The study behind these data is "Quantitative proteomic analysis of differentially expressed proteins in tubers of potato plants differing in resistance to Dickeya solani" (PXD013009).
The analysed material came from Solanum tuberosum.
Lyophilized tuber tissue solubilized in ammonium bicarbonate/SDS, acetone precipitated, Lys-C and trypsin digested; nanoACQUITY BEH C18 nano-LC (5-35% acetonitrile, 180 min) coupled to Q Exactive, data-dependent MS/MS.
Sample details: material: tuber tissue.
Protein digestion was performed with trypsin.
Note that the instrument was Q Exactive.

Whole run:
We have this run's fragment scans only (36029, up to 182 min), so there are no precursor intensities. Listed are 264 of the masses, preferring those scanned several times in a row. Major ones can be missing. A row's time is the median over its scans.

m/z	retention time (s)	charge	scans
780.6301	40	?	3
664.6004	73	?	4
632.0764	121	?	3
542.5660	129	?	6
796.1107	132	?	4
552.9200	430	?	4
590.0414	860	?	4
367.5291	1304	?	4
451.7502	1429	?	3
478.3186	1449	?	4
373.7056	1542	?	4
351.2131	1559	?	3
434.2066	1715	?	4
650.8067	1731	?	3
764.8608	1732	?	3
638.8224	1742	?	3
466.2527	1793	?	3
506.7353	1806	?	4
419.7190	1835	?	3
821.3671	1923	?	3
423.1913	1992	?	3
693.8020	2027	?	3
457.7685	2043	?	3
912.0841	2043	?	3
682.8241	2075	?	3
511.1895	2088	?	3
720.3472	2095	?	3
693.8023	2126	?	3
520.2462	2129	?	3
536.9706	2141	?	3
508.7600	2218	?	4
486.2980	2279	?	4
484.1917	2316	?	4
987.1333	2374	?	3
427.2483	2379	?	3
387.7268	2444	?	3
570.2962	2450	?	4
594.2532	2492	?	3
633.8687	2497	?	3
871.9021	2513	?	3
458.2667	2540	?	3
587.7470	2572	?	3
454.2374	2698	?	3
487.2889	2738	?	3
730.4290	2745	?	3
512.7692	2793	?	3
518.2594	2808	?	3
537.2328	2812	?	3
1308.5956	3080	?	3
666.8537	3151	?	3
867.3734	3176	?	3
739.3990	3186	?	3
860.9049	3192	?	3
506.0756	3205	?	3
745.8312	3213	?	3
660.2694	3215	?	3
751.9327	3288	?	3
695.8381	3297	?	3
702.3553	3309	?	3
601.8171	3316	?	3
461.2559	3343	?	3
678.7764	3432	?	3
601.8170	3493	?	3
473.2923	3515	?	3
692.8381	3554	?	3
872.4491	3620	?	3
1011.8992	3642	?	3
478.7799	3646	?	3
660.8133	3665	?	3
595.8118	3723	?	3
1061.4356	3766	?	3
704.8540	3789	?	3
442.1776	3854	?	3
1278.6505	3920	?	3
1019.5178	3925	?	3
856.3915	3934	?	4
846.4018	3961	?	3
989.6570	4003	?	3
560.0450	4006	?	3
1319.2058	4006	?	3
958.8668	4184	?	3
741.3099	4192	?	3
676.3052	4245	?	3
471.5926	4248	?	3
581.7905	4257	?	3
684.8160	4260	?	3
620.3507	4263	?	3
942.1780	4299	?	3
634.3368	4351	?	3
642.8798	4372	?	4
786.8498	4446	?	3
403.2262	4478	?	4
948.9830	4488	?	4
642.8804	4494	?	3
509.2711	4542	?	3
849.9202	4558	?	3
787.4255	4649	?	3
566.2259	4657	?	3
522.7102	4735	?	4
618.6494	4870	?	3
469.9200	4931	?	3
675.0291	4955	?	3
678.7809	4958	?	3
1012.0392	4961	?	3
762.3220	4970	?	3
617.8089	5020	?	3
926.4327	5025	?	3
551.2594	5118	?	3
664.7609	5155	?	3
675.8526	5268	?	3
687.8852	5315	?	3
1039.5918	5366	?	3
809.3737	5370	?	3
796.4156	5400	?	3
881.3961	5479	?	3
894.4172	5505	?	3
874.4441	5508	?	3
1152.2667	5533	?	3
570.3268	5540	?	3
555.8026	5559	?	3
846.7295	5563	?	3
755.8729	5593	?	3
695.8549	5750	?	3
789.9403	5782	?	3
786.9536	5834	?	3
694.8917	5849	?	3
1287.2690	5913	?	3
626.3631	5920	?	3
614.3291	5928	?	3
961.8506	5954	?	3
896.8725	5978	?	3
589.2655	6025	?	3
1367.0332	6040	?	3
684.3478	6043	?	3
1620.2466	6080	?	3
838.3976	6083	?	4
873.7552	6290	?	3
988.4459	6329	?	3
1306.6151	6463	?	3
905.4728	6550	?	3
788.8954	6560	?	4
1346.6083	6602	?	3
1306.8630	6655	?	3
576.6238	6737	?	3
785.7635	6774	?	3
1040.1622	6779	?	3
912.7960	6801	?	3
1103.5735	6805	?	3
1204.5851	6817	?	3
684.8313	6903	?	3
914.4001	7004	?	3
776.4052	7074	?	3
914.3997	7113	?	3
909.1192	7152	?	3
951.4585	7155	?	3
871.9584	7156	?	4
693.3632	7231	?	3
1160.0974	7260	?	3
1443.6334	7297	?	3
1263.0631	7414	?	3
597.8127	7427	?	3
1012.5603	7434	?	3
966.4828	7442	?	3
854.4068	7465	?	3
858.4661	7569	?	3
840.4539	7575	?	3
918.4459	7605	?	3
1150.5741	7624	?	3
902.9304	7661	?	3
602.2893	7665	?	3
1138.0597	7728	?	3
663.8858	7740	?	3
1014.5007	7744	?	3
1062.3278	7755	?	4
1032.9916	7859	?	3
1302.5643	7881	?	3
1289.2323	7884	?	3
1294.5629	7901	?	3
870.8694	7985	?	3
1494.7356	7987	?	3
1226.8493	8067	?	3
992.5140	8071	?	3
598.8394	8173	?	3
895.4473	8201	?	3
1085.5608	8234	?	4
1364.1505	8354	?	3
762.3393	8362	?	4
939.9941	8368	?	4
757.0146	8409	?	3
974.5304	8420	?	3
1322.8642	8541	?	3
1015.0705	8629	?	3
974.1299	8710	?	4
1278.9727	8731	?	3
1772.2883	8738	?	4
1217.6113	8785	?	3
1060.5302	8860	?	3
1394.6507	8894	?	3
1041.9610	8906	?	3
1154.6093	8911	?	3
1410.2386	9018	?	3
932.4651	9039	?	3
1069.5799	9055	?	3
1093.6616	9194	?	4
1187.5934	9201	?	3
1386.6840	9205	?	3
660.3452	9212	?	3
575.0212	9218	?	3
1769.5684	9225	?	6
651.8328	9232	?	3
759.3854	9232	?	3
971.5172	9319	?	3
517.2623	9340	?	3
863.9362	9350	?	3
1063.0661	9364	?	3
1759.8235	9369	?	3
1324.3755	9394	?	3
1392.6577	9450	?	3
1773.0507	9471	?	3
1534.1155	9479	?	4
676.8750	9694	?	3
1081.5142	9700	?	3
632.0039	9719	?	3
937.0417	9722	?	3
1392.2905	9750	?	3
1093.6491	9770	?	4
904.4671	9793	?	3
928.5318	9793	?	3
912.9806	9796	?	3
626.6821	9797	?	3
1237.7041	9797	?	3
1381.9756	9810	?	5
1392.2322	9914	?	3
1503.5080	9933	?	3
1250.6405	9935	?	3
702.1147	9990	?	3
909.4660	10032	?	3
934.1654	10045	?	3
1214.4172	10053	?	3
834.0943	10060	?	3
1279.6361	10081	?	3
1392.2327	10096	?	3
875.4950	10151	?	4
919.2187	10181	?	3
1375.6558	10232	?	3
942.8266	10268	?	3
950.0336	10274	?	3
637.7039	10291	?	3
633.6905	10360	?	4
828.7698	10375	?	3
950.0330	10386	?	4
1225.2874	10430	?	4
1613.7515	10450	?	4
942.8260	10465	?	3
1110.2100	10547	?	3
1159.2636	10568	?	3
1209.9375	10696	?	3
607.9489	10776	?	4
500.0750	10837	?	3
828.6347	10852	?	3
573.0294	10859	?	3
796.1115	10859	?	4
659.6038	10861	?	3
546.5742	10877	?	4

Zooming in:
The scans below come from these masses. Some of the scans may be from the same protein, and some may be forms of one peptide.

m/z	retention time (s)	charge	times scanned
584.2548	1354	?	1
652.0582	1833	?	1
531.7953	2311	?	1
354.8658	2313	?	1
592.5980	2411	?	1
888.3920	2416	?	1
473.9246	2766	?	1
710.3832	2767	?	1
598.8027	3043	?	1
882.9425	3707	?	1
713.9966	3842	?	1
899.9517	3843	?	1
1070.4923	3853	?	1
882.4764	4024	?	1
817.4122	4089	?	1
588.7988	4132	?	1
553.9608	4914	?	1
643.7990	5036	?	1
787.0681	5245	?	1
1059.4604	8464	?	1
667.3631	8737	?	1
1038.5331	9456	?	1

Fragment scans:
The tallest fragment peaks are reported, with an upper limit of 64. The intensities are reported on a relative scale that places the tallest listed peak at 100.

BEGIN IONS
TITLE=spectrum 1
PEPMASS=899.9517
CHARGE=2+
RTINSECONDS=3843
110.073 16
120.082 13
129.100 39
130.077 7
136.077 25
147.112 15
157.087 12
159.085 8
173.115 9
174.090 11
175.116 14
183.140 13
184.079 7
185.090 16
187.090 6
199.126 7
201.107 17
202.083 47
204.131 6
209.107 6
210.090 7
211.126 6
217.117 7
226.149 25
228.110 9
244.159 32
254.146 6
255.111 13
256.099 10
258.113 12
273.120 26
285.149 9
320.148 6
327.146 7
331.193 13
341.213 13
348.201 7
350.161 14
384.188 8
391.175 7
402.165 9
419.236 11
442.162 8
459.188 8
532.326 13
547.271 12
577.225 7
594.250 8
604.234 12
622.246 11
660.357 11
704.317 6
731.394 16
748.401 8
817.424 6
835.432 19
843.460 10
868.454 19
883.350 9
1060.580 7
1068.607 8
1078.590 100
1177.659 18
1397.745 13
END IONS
Assignments: 110.073 immonium H, 136.077 immonium Y, 147.112 y_1, 174.090 a_2, 202.083 b_2, 255.111 b_3-18, 273.120 b_3, 348.201 internal PIH, 402.165 b_4, 442.162 b_5-17, 459.188 b_5, 532.326 internal PIHAL, 547.271 y_5, 594.250 a_6, 604.234 b_6-18, 622.246 b_6, 660.357 y_6, 731.394 y_7, 868.454 y_8, 1060.580 y_10-18, 1078.590 y_10, 1177.659 y_11, 1397.745 y_13
Sequence: NSAEGYVPIHALSESPK
Est. probability: 99%
Alternatives: nothing close

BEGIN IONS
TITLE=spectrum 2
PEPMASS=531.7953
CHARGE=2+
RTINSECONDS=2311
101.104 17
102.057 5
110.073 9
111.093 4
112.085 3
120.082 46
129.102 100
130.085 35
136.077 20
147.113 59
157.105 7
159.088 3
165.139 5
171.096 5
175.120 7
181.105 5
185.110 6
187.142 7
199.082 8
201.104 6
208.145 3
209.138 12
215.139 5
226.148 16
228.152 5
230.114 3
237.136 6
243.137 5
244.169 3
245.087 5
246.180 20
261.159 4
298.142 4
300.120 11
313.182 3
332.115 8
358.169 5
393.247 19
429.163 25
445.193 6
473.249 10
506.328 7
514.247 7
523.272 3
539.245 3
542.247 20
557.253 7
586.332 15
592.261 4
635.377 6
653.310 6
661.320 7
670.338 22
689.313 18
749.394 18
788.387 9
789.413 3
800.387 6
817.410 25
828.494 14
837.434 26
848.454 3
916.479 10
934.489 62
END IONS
Assignments: 120.082 immonium F, 129.102 y_1-18, 130.085 y_1-17, 147.113 y_1, 208.145 b_2-18, 246.180 y_2, 261.159 internal IF, 300.120 internal PSD, 313.182 b_3, 393.247 y_3, 429.163 internal PSDE, 445.193 internal SDEI, 506.328 y_4, 523.272 prec-17^2+, 539.245 b_5-18, 542.247 internal PSDEI, 557.253 b_5, 635.377 y_5, 653.310 b_6-17, 670.338 b_6, 689.313 internal PSDEIF, 789.413 a_7, 800.387 b_7-17, 817.410 b_7, 837.434 y_7, 916.479 b_8, 934.489 y_8
Sequence: KPSDEIFVK
Est. probability: 99%
Alternatives: nothing close

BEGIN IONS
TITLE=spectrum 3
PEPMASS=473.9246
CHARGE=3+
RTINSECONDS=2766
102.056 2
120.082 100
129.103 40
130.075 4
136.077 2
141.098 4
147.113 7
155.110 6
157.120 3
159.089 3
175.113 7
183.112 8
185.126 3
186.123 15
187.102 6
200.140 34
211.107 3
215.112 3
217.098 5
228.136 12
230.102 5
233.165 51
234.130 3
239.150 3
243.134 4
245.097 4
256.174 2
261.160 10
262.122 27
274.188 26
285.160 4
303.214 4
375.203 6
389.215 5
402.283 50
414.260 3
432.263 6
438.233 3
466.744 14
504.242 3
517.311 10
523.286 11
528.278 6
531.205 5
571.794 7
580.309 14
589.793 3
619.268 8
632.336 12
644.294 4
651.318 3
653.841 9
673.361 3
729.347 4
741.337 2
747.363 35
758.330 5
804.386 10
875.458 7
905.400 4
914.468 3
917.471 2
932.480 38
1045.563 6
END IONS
Assignments: 120.082 immonium F, 129.103 y_1-18, 147.113 y_1, 186.123 internal GK, 200.140 internal NL-28, 228.136 internal NL, 233.165 a_2, 261.160 b_2, 303.214 y_2, 375.203 b_3, 402.283 y_3, 438.233 y_7^2+, 466.744 y_8^2+, 517.311 y_4, 523.286 y_9^2+, 528.278 b_5-17, 571.794 y_10-17^2+, 580.309 y_10^2+, 632.336 y_5, 653.841 y_11^2+, 729.347 y_6-18, 747.363 y_6, 875.458 y_7, 914.468 y_8-18, 932.480 y_8, 1045.563 y_9
Sequence: LFNLGKDDDVRK
Est. probability: 99%
Alternatives: nothing close

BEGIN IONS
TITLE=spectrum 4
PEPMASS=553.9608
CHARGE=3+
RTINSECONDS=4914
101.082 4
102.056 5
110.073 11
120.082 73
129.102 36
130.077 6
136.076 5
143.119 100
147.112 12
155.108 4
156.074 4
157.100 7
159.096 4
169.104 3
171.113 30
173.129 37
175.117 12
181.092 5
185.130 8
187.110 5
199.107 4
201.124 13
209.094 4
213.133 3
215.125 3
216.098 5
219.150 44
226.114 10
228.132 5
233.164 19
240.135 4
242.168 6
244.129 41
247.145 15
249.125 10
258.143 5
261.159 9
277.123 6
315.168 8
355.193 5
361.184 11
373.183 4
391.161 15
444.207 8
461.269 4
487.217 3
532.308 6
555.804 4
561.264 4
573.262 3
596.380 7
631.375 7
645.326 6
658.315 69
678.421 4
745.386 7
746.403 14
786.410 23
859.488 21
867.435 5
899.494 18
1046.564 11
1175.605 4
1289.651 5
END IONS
Assignments: 102.056 immonium E, 120.082 immonium F, 143.119 a_2, 171.113 b_2, 173.129 internal SI-28, 175.117 y_1, 181.092 y_3^2+, 201.124 internal SI, 228.132 internal IN, 233.164 internal FL-28, 240.135 b_3-18, 258.143 b_3, 261.159 internal FL, 315.168 internal SIN, 361.184 y_3, 391.161 internal NEF, 444.207 internal SINE, 561.264 y_5, 645.326 y_11^2+, 658.315 y_6, 745.386 y_13^2+, 786.410 y_7, 899.494 y_8, 1046.564 y_9, 1175.605 y_10, 1289.651 y_11
Sequence: AVSINEFLKPAEGER
Est. probability: 99%
Alternatives: nothing close

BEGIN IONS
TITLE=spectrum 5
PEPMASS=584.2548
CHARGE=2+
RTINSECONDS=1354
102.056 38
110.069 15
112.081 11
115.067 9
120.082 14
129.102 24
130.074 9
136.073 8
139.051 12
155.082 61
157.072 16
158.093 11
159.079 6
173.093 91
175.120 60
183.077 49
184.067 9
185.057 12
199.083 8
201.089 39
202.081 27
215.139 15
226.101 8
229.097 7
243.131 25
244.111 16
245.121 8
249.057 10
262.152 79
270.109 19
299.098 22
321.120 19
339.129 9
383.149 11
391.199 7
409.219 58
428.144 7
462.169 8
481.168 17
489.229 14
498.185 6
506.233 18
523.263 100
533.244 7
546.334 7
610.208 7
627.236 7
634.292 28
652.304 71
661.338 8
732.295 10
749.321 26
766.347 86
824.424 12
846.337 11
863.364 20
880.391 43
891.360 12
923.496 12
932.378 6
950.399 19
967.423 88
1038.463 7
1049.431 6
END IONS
Assignments: 102.056 a_1, 120.082 immonium F, 158.093 y_1-17, 173.093 a_2, 175.120 y_1, 183.077 b_2-18, 201.089 b_2, 202.081 internal SN, 262.152 y_2, 270.109 b_3-18, 409.219 y_3, 506.233 y_4-17, 523.263 y_4, 627.236 b_6-18, 634.292 y_5-18, 652.304 y_5, 749.321 y_6-17, 766.347 y_6, 863.364 y_7-17, 880.391 y_7, 950.399 y_8-17, 967.423 y_8, 1038.463 y_9
Sequence: EASNNENFSR
Est. probability: 99%
Alternatives: nothing close

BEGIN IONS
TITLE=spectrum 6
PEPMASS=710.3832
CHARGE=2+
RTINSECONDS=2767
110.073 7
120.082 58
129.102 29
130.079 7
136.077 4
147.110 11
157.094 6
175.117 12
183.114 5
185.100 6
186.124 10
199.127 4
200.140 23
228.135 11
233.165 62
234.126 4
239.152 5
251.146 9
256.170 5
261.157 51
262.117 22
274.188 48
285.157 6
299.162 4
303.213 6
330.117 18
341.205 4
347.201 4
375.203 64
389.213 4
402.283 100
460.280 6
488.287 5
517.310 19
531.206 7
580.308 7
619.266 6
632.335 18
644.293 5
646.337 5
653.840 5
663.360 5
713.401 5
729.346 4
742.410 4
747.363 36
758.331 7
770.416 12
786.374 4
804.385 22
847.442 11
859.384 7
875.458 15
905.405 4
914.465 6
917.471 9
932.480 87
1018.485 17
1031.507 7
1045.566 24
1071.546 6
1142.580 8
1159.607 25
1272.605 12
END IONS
The same neutral mass as scan 3, in a different charge state and at about the same time. Recurring here: scan 3's y_4, y_5, y_6, y_7, y_8, y_9, y_10^2+ and y_11^2+.
Assignments: 120.082 immonium F, 129.102 y_1-18, 186.124 internal GK, 200.140 internal NL-28, 228.135 internal NL, 233.165 a_2, 234.126 internal FN-28, 261.157 b_2, 262.117 internal FN, 285.157 internal NLG, 303.213 y_2, 375.203 b_3, 402.283 y_3, 488.287 b_4, 517.310 y_4, 580.308 y_10^2+, 632.335 y_5, 653.840 y_11^2+, 729.346 y_6-18, 747.363 y_6, 770.416 b_7-18, 875.458 y_7, 914.465 y_8-18, 932.480 y_8, 1018.485 b_9, 1045.566 y_9, 1142.580 y_10-17, 1159.607 y_10
Sequence: LFNLGKDDDVRK
Est. probability: 99%
Alternatives: nothing close

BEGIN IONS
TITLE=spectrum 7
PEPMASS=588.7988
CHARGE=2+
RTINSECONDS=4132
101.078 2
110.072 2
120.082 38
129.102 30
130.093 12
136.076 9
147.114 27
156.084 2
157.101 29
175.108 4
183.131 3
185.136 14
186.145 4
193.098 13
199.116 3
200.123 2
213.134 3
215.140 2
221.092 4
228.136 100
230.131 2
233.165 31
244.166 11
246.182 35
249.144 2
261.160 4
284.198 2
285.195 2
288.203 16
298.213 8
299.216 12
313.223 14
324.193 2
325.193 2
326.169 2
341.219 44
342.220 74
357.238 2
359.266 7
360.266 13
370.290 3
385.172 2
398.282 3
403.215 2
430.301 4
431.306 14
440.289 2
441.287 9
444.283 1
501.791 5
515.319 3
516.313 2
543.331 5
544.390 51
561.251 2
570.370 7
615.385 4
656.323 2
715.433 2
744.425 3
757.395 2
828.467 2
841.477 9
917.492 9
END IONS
Assignments: 136.076 immonium Y, 193.098 a_2, 221.092 b_2, 288.203 y_2, 516.313 y_4, 615.385 y_5, 744.425 y_6, 841.477 y_7
Sequence: GYDPEVIDIR
Est. probability: 80%
Alternatives: nothing close
Probable second peptide in the scan: FISDTVASLPK (2+), giving 147.114 y_1, 244.166 y_2, 261.160 b_2, 444.283 y_4, 515.319 y_5, 715.433 y_7, 917.492 y_9

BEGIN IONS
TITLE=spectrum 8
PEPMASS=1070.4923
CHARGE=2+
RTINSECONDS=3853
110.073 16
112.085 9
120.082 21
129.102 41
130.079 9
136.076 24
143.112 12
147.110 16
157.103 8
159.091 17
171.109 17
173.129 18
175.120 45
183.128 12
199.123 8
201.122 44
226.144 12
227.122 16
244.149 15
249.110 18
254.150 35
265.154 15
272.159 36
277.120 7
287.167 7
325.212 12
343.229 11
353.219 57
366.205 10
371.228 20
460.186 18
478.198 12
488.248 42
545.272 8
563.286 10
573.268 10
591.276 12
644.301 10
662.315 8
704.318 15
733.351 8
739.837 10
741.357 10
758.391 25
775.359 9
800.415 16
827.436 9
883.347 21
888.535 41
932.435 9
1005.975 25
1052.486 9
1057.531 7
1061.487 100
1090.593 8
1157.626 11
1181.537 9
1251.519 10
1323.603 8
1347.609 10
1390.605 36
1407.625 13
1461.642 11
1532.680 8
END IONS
Assignments: 120.082 immonium F, 136.076 immonium Y, 175.120 y_1, 277.120 b_2, 353.219 internal IAAP, 460.186 b_5-18, 478.198 b_5, 488.248 y_4, 563.286 a_6, 573.268 b_6-18, 591.276 b_6, 644.301 b_7-18, 662.315 b_7, 704.318 y_12^2+, 733.351 b_8, 739.837 y_13^2+, 741.357 y_7-17, 758.391 y_7, 775.359 y_14^2+, 932.435 y_18^2+, 1005.975 y_19^2+, 1061.487 prec-18^2+, 1181.537 y_10, 1390.605 y_12-17, 1407.625 y_12, 1461.642 y_13-17, 1532.680 y_14-17
Sequence: EFSGGIAAPEYMEGGRPSER
Est. probability: 99%
Alternatives: nothing close

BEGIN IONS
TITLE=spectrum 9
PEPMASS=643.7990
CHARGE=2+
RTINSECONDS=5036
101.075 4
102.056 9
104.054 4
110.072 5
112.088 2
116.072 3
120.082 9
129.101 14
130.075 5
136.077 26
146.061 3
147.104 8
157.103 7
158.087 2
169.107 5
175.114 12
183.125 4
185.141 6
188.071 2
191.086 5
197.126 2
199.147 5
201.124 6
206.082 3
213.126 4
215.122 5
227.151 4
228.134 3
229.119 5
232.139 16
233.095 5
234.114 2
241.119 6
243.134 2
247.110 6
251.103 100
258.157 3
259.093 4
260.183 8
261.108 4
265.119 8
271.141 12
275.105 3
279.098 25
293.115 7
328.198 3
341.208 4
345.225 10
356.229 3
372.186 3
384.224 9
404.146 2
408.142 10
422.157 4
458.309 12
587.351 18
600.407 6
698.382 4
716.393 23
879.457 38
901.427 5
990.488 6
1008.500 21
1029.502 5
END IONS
Assignments: 102.056 immonium E, 112.088 immonium R-17, 136.077 immonium Y, 232.139 y_2, 243.134 internal EL, 251.103 a_2, 259.093 internal EE, 265.119 internal YE-28, 275.105 internal YE-18, 279.098 b_2, 293.115 internal YE, 328.198 y_3-17, 345.225 y_3, 404.146 internal EYE-18, 408.142 b_3, 422.157 internal EYE, 458.309 y_4, 587.351 y_5, 698.382 y_6-18, 716.393 y_6, 879.457 y_7, 990.488 y_8-18, 1008.500 y_8
Sequence: DYEYEELLGR
Est. probability: 99%
Alternatives: nothing close

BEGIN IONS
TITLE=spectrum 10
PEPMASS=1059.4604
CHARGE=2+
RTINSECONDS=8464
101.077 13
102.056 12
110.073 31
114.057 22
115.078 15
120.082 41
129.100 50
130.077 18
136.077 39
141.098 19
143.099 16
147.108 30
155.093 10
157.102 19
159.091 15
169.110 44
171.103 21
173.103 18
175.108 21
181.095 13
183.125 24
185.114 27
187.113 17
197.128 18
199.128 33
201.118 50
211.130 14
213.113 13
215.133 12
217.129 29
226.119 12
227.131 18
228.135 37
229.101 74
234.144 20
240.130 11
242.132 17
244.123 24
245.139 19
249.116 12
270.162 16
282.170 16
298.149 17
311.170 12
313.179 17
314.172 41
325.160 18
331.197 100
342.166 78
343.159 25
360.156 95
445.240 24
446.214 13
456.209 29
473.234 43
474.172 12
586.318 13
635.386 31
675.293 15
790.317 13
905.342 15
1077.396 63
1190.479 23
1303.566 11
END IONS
Assignments: 114.057 b_1, 120.082 immonium F, 234.144 y_2, 314.172 a_3, 331.197 y_3, 342.166 b_3, 343.159 internal DLN, 360.156 internal PFD, 456.209 b_4, 675.293 y_6, 790.317 y_7, 905.342 y_8, 1077.396 y_10, 1190.479 y_11, 1303.566 y_12
Sequence: [Acetyl]-ADLNPFDLLGDDDNDDPSK
Est. probability: 99%
Alternatives: nothing close

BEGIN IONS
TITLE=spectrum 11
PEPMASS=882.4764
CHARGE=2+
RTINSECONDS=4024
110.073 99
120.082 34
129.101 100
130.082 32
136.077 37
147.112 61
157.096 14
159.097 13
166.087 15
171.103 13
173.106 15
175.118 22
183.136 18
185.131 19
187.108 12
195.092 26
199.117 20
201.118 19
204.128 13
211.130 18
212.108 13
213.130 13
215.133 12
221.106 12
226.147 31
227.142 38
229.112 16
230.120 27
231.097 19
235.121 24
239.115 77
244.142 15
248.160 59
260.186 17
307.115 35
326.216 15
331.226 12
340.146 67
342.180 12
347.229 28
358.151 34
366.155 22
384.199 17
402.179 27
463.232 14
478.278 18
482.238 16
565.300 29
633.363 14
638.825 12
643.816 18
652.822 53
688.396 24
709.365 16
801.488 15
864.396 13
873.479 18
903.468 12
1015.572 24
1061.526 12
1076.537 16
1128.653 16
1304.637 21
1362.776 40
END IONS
Assignments: 110.073 immonium H, 129.101 y_1-18, 136.077 immonium Y, 147.112 y_1, 221.106 b_2-18, 235.121 internal PH, 239.115 b_2, 248.160 y_2, 342.180 internal IGGN, 347.229 y_3, 402.179 b_3, 463.232 internal PHLD, 482.238 b_8^2+, 633.363 y_12^2+, 643.816 b_12-18^2+, 652.822 b_12^2+, 688.396 y_7, 709.365 b_13^2+, 801.488 y_8, 864.396 b_7, 873.479 prec-18^2+, 1015.572 y_10, 1076.537 b_9, 1128.653 y_11, 1304.637 b_12, 1362.776 y_13
Sequence: HTYPHLDVIGGNIVTK
Est. probability: 99%
Alternatives: nothing close

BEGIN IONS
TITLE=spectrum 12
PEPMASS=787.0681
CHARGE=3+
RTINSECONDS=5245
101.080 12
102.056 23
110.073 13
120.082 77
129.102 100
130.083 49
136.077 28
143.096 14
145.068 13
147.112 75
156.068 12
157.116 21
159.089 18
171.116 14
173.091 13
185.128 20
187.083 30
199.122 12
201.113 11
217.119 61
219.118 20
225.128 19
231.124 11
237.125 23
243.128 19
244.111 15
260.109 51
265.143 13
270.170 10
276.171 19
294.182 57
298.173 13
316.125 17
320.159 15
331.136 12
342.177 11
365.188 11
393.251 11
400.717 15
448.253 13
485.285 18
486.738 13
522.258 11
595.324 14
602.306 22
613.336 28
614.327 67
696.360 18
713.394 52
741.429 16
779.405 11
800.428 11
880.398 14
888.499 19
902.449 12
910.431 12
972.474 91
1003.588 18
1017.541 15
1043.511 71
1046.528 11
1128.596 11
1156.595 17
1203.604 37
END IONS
Assignments: 102.056 immonium E, 120.082 immonium F, 129.102 y_1-18, 136.077 immonium Y, 147.112 y_1, 185.128 internal AL, 276.171 y_2-18, 294.182 y_2, 320.159 internal GYV, 393.251 y_3, 400.717 b_7^2+, 448.253 internal KGYV, 485.285 b_4, 486.738 b_9^2+, 522.258 b_10^2+, 602.306 y_10^2+, 613.336 y_5, 614.327 b_5, 713.394 b_6, 741.429 y_6, 800.428 b_7, 888.499 y_7, 902.449 b_17^2+, 972.474 b_9, 1017.541 y_8, 1043.511 b_10, 1128.596 a_11, 1156.595 b_11, 1203.604 y_10
Sequence: RISQEVSGDALGEEFKGYVFK
Est. probability: 99%
Alternatives: nothing close

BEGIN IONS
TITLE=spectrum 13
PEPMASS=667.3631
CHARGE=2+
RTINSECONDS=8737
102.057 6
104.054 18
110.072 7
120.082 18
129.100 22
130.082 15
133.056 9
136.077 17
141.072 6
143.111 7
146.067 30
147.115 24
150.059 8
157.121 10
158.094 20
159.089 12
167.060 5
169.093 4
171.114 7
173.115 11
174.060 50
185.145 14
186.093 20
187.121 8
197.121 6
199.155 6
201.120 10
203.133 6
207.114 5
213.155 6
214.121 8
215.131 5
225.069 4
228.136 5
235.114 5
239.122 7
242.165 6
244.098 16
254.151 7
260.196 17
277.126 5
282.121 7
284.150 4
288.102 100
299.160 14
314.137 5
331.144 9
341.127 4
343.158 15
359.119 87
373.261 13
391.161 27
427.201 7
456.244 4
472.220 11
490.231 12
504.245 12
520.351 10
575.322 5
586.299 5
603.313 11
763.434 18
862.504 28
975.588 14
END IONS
Assignments: 104.054 immonium M, 120.082 immonium F, 147.115 y_1, 174.060 b_1, 260.196 y_2, 288.102 b_2, 331.144 a_3, 341.127 b_3-18, 391.161 internal NEF, 456.244 internal LVNE, 472.220 b_4, 490.231 internal VNEF, 504.245 internal NEFI, 520.351 y_4, 763.434 y_6, 862.504 y_7, 975.588 y_8
Sequence: [Acetyl]-MNALVNEFIIK
Est. probability: 99%
Alternatives: nothing close

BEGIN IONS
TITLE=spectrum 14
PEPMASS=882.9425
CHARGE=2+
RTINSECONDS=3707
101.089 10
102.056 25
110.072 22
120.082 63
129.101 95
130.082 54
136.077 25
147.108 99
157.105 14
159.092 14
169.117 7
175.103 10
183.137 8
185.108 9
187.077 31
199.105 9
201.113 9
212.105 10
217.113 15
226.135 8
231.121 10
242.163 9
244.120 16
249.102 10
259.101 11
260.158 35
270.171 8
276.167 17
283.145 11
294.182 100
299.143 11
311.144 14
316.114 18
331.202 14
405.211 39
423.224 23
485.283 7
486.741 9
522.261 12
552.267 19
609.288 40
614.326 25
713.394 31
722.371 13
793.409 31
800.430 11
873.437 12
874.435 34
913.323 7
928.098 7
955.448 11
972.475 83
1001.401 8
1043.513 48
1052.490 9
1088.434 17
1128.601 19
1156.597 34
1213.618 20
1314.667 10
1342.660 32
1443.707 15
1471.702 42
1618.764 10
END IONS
Compared with scan 12, this peptide measures about 594.31 Da lighter. Shared peaks include that scan's b_6, b_7, b_9, b_9^2+, b_10, b_10^2+, b_11 and y_2. Moved by the same mass: that scan's y_8 to 423.224 (y_3 here), y_10 to 609.288 (y_5 here).
Assignments: 102.056 immonium E, 120.082 immonium F, 129.101 y_1-18, 294.182 y_2, 316.114 internal GEE, 405.211 y_3-18, 423.224 y_3, 485.283 b_4, 486.741 b_9^2+, 522.261 b_10^2+, 552.267 y_4, 609.288 y_5, 614.326 b_5, 713.394 b_6, 722.371 y_6, 793.409 y_7, 800.430 b_7, 874.435 prec-17^2+, 955.448 b_9-17, 972.475 b_9, 1043.513 b_10, 1052.490 y_10, 1128.601 a_11, 1156.597 b_11, 1213.618 b_12, 1314.667 a_13, 1342.660 b_13, 1443.707 a_14, 1471.702 b_14, 1618.764 b_15
Sequence: RISQEVSGDALGEEFK
Est. probability: 99%
Alternatives: nothing close

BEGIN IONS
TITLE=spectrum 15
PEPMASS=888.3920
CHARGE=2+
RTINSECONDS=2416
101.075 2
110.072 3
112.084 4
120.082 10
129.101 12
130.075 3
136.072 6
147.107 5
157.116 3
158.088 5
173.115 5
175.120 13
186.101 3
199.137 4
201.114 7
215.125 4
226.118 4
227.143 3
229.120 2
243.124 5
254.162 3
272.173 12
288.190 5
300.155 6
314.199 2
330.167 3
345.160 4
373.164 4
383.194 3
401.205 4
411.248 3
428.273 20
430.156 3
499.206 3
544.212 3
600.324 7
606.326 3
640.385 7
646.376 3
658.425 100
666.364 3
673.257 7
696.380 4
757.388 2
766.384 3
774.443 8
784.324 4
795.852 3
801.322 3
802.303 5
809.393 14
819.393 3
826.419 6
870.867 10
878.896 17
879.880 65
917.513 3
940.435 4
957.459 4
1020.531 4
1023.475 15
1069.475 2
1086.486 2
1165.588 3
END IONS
Assignments: 120.082 immonium F, 175.120 y_1, 254.162 y_2-18, 272.173 y_2, 411.248 y_3-17, 428.273 y_3, 430.156 internal GNEE, 544.212 b_6-17, 600.324 y_5, 673.257 b_7-17, 795.852 y_14^2+, 802.303 b_8-17, 809.393 y_7-17, 826.419 y_7, 879.880 prec-17^2+, 940.435 y_8-17, 957.459 y_8, 1069.475 y_9-17
Sequence: QGGFGNEEMPEGDRPR
Est. probability: 99%
Alternatives: nothing close

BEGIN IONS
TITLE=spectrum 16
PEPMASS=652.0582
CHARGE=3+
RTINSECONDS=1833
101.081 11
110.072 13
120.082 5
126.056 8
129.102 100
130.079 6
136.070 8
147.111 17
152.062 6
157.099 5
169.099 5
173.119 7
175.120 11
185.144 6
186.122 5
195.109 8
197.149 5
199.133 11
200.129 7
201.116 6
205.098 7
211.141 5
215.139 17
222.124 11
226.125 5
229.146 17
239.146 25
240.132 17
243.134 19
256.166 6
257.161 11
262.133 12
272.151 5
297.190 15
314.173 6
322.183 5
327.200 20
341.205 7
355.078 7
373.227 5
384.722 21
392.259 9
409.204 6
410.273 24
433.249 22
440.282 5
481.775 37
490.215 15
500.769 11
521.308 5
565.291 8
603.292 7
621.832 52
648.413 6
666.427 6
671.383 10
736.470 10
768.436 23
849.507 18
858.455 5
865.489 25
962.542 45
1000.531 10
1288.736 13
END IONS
Assignments: 169.099 b_3-17^2+, 175.120 y_1, 240.132 b_2-17, 257.161 b_2, 297.190 internal PAK, 384.722 y_7^2+, 410.273 internal PAKL, 433.249 y_8^2+, 481.775 y_9^2+, 521.308 internal PTKPP, 648.413 b_6-18, 666.427 b_6, 671.383 y_6, 768.436 y_7, 849.507 y_16^2+, 865.489 y_8, 962.542 y_9, 1288.736 y_12
Sequence: KQPAKLPTKPPPPTQAVR
Est. probability: 90%
Alternatives: nothing close

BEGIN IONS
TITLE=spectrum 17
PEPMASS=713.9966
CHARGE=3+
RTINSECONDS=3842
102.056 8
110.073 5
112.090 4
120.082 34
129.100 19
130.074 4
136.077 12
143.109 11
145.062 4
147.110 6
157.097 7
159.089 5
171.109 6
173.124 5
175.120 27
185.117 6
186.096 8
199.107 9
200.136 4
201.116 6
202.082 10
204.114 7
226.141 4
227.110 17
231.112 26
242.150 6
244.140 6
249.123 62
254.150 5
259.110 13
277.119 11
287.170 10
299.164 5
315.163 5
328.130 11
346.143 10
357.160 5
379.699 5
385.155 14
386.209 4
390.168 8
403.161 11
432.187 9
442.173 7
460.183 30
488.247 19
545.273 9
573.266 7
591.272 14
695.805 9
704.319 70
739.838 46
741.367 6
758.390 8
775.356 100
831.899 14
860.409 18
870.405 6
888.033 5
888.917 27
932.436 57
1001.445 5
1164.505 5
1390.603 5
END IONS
The same neutral mass as scan 8, in a different charge state and at about the same time. The peaks in common include that scan's b_6, y_1, y_4, y_7, y_12^2+, y_13^2+, y_14^2+ and y_18^2+.
Assignments: 102.056 a_1, 120.082 immonium F, 136.077 immonium Y, 145.062 internal SG, 175.120 y_1, 202.082 internal SGG, 242.150 internal GIA, 249.123 a_2, 259.110 b_2-18, 277.119 b_2, 346.143 b_3-18, 379.699 y_7^2+, 390.168 internal PEY, 403.161 b_4-18, 460.183 b_5-18, 488.247 y_4, 573.266 b_6-18, 591.272 b_6, 695.805 y_12-17^2+, 704.319 y_12^2+, 739.838 y_13^2+, 741.367 y_7-17, 758.390 y_7, 775.356 y_14^2+, 831.899 y_15^2+, 860.409 y_16^2+, 870.405 y_8-17, 888.917 y_17^2+, 932.436 y_18^2+, 1001.445 y_9-17, 1164.505 y_10-17, 1390.603 y_12-17
Sequence: EFSGGIAAPEYMEGGRPSER
Est. probability: 99%
Alternatives: nothing close

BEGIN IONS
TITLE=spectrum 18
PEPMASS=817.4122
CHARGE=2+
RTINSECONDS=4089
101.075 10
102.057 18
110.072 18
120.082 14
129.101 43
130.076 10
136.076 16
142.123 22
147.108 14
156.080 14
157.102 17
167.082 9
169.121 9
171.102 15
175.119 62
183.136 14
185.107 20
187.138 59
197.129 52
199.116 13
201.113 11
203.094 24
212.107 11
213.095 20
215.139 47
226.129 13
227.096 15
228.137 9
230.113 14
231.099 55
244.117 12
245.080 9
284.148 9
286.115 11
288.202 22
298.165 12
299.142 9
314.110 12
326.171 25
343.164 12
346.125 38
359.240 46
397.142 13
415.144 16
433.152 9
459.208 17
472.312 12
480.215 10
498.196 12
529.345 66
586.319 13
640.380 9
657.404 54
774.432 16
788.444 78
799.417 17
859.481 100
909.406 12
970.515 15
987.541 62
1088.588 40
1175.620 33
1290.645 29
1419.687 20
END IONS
Assignments: 175.119 y_1, 197.129 b_2-18, 215.139 b_2, 230.113 internal TQ, 231.099 internal TE, 288.202 y_2, 326.171 b_3-18, 346.125 internal TED, 359.240 y_3, 459.208 b_4, 529.345 y_5, 640.380 y_6-17, 657.404 y_6, 788.444 y_7, 859.481 y_8, 970.515 y_9-17, 987.541 y_9, 1088.588 y_10, 1175.620 y_11, 1290.645 y_12, 1419.687 y_13
Sequence: ITEDSTQAMQGLAIR
Est. probability: 99%
Alternatives: nothing close

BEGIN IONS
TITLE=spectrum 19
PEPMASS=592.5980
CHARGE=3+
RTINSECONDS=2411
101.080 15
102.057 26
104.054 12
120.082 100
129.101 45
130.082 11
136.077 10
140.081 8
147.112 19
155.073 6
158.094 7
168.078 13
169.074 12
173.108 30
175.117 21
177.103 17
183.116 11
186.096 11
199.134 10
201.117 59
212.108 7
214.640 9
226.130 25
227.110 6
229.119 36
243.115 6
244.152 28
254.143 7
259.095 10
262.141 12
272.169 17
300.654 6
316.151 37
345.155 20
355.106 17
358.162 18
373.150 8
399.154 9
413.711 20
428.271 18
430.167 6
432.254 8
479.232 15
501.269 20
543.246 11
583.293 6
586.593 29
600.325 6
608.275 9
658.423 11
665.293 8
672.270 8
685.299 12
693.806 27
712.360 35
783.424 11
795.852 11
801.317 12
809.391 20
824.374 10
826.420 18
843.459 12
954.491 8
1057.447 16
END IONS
The same neutral mass as scan 15, at another charge and at about the same time. The peaks in common include that scan's y_1, y_2, y_3, y_5, y_7 and y_14^2+.
Assignments: 104.054 immonium M, 120.082 immonium F, 158.094 a_2, 168.078 b_2-18, 175.117 y_1, 214.640 y_3^2+, 272.169 y_2, 373.150 b_4-17, 413.711 y_7^2+, 428.271 y_3, 430.167 b_5-17, 479.232 y_8^2+, 583.293 y_5-17, 586.593 prec-18^3+, 600.325 y_5, 608.275 y_10^2+, 665.293 y_11^2+, 672.270 b_7-18, 685.299 y_12-17^2+, 693.806 y_12^2+, 795.852 y_14^2+, 801.317 b_8-18, 809.391 y_7-17, 824.374 y_15^2+, 826.420 y_7
Sequence: QGGFGNEEMPEGDRPR
Est. probability: 99%
Alternatives: nothing close

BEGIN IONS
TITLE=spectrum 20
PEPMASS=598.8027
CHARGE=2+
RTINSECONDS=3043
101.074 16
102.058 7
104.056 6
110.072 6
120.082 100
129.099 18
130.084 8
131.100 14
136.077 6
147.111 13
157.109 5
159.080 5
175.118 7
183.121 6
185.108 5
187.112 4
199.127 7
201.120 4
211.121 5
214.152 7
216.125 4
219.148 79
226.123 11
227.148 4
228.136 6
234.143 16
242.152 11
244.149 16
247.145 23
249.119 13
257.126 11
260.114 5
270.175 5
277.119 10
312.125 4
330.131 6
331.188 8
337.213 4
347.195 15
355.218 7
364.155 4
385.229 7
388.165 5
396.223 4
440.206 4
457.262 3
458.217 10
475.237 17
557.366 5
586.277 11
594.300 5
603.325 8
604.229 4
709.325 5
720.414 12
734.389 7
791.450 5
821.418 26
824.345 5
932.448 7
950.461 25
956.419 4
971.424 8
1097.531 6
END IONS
Assignments: 120.082 immonium F, 130.084 y_1-17, 147.111 y_1, 219.148 a_2, 234.143 y_2, 242.152 internal QI, 247.145 b_2, 257.126 internal QQ, 277.119 internal FE, 388.165 internal MQQ, 734.389 y_6, 821.418 y_7, 932.448 y_8-18, 950.461 y_8, 1097.531 y_9
Sequence: VFESMQQISK
Est. probability: 99%
Alternatives: nothing close

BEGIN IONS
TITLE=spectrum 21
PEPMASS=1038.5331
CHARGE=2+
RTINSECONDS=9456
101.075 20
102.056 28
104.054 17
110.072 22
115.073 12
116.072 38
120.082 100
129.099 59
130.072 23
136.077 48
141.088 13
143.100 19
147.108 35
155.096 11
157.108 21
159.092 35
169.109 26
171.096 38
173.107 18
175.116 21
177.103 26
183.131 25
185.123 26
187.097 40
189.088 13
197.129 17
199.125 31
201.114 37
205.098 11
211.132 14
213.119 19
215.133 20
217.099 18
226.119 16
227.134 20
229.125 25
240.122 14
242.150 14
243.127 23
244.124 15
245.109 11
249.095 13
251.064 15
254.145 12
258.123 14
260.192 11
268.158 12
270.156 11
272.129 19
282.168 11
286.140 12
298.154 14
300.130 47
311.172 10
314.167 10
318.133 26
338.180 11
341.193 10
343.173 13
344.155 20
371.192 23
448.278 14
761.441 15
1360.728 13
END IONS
Assignments: 102.056 immonium E, 189.088 b_2, 318.133 b_3, 448.278 y_4, 761.441 y_7, 1360.728 y_12
Sequence: TSEVGEIEEELVAEISTLK
Est. probability: 90%
Alternatives: nothing close

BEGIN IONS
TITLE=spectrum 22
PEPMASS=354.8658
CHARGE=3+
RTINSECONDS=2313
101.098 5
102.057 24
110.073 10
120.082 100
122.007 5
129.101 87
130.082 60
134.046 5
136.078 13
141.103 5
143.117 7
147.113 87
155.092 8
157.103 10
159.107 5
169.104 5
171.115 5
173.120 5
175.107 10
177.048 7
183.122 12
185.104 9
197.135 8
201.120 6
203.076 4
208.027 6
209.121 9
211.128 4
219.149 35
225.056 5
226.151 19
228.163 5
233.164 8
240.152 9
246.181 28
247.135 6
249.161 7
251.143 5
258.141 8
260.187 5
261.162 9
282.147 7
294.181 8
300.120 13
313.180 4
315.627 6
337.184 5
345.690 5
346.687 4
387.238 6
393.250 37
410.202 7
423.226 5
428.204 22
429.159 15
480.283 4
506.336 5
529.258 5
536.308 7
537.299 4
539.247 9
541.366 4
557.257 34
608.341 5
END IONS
The same neutral mass as scan 2, at another charge and at about the same time. Recurring here: scan 2's b_5, y_1, y_2, y_3 and y_4.
Assignments: 102.057 immonium E, 120.082 immonium F, 129.101 y_1-18, 147.113 y_1, 226.151 b_2, 246.181 y_2, 300.120 internal PSD, 393.250 y_3, 410.202 b_4-18, 429.159 internal PSDE, 506.336 y_4, 529.258 a_5, 539.247 b_5-18, 557.257 b_5
Sequence: KPSDEIFVK
Est. probability: 98%
Alternatives: nothing close

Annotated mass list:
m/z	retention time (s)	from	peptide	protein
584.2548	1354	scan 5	EASNNENFSR	Hyaluronan/mRNA-binding protein domain-containing protein (A0ABQ7ULJ6)
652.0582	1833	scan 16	KQPAKLPTKPPPPTQAVR	Hyaluronan/mRNA-binding protein domain-containing protein (A0ABQ7ULJ6)
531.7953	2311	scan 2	KPSDEIFVK	a variant or close relative of Hyaluronan/mRNA-binding protein domain-containing protein (A0ABQ7ULJ6)
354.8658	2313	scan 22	KPSDEIFVK	a variant or close relative of Hyaluronan/mRNA-binding protein domain-containing protein (A0ABQ7ULJ6)
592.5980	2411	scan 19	QGGFGNEEMPEGDRPR	Hyaluronan/mRNA-binding protein domain-containing protein (A0ABQ7ULJ6)
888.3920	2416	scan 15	QGGFGNEEMPEGDRPR	Hyaluronan/mRNA-binding protein domain-containing protein (A0ABQ7ULJ6)
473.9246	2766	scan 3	LFNLGKDDDVRK	40S ribosomal protein S6 (A0ABQ7VY35)
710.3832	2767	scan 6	LFNLGKDDDVRK	40S ribosomal protein S6 (A0ABQ7VY35)
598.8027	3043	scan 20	VFESMQQISK	Hyaluronan/mRNA-binding protein domain-containing protein (A0ABQ7ULJ6)
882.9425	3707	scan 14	RISQEVSGDALGEEFK	40S ribosomal protein S6 (A0ABQ7VY35)
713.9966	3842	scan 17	EFSGGIAAPEYMEGGRPSER	Hyaluronan/mRNA-binding protein domain-containing protein (A0ABQ7ULJ6)
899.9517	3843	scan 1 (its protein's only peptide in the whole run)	NSAEGYVPIHALSESPK	RRM domain-containing protein (A0ABQ7VDH4) (rests on one peptide)
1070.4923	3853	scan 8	EFSGGIAAPEYMEGGRPSER	Hyaluronan/mRNA-binding protein domain-containing protein (A0ABQ7ULJ6)
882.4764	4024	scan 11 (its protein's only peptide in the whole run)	HTYPHLDVIGGNIVTK	Inosine-5'-monophosphate dehydrogenase (A0ABQ7WGC3) (rests on one peptide)
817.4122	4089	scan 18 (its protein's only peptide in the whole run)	ITEDSTQAMQGLAIR	Eukaryotic translation initiation factor 3 subunit M (M0ZLQ0) (rests on one peptide)
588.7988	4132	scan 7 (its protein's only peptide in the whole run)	GYDPEVIDIR (uncertain)	pyruvate dehydrogenase (acetyl-transferring) (M1D3N5), if the peptide is right (rests on one peptide)
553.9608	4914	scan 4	AVSINEFLKPAEGER	Hyaluronan/mRNA-binding protein domain-containing protein (A0ABQ7ULJ6)
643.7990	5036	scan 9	DYEYEELLGR	Translation initiation factor IF2/IF5 domain-containing protein (A0ABQ7UKP2)
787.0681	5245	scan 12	RISQEVSGDALGEEFKGYVFK	40S ribosomal protein S6 (A0ABQ7VY35)
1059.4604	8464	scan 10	[Acetyl]-ADLNPFDLLGDDDNDDPSK	Hyaluronan/mRNA-binding protein domain-containing protein (A0ABQ7ULJ6)
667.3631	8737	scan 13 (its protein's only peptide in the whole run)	[Acetyl]-MNALVNEFIIK	Translation initiation factor eIF2B subunit beta (A0ABQ7WAE7) (rests on one peptide)
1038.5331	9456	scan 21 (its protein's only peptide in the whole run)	TSEVGEIEEELVAEISTLK	Uncharacterized protein (A0ABQ7UNM9) (rests on one peptide)

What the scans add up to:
- Scans 2, 4, 5, 8, 10, 15, 16, 17, 19, 20 and 22: 8 peptides of Hyaluronan/mRNA-binding protein domain-containing protein (KY290_029727, A0ABQ7ULJ6) or of its close relatives.
- Scans 3, 6, 12 and 14: 3 peptides of 40S ribosomal protein S6 (KY290_009816, A0ABQ7VY35). These scans cover residues 39-59 and 154-165 of its 257 residues.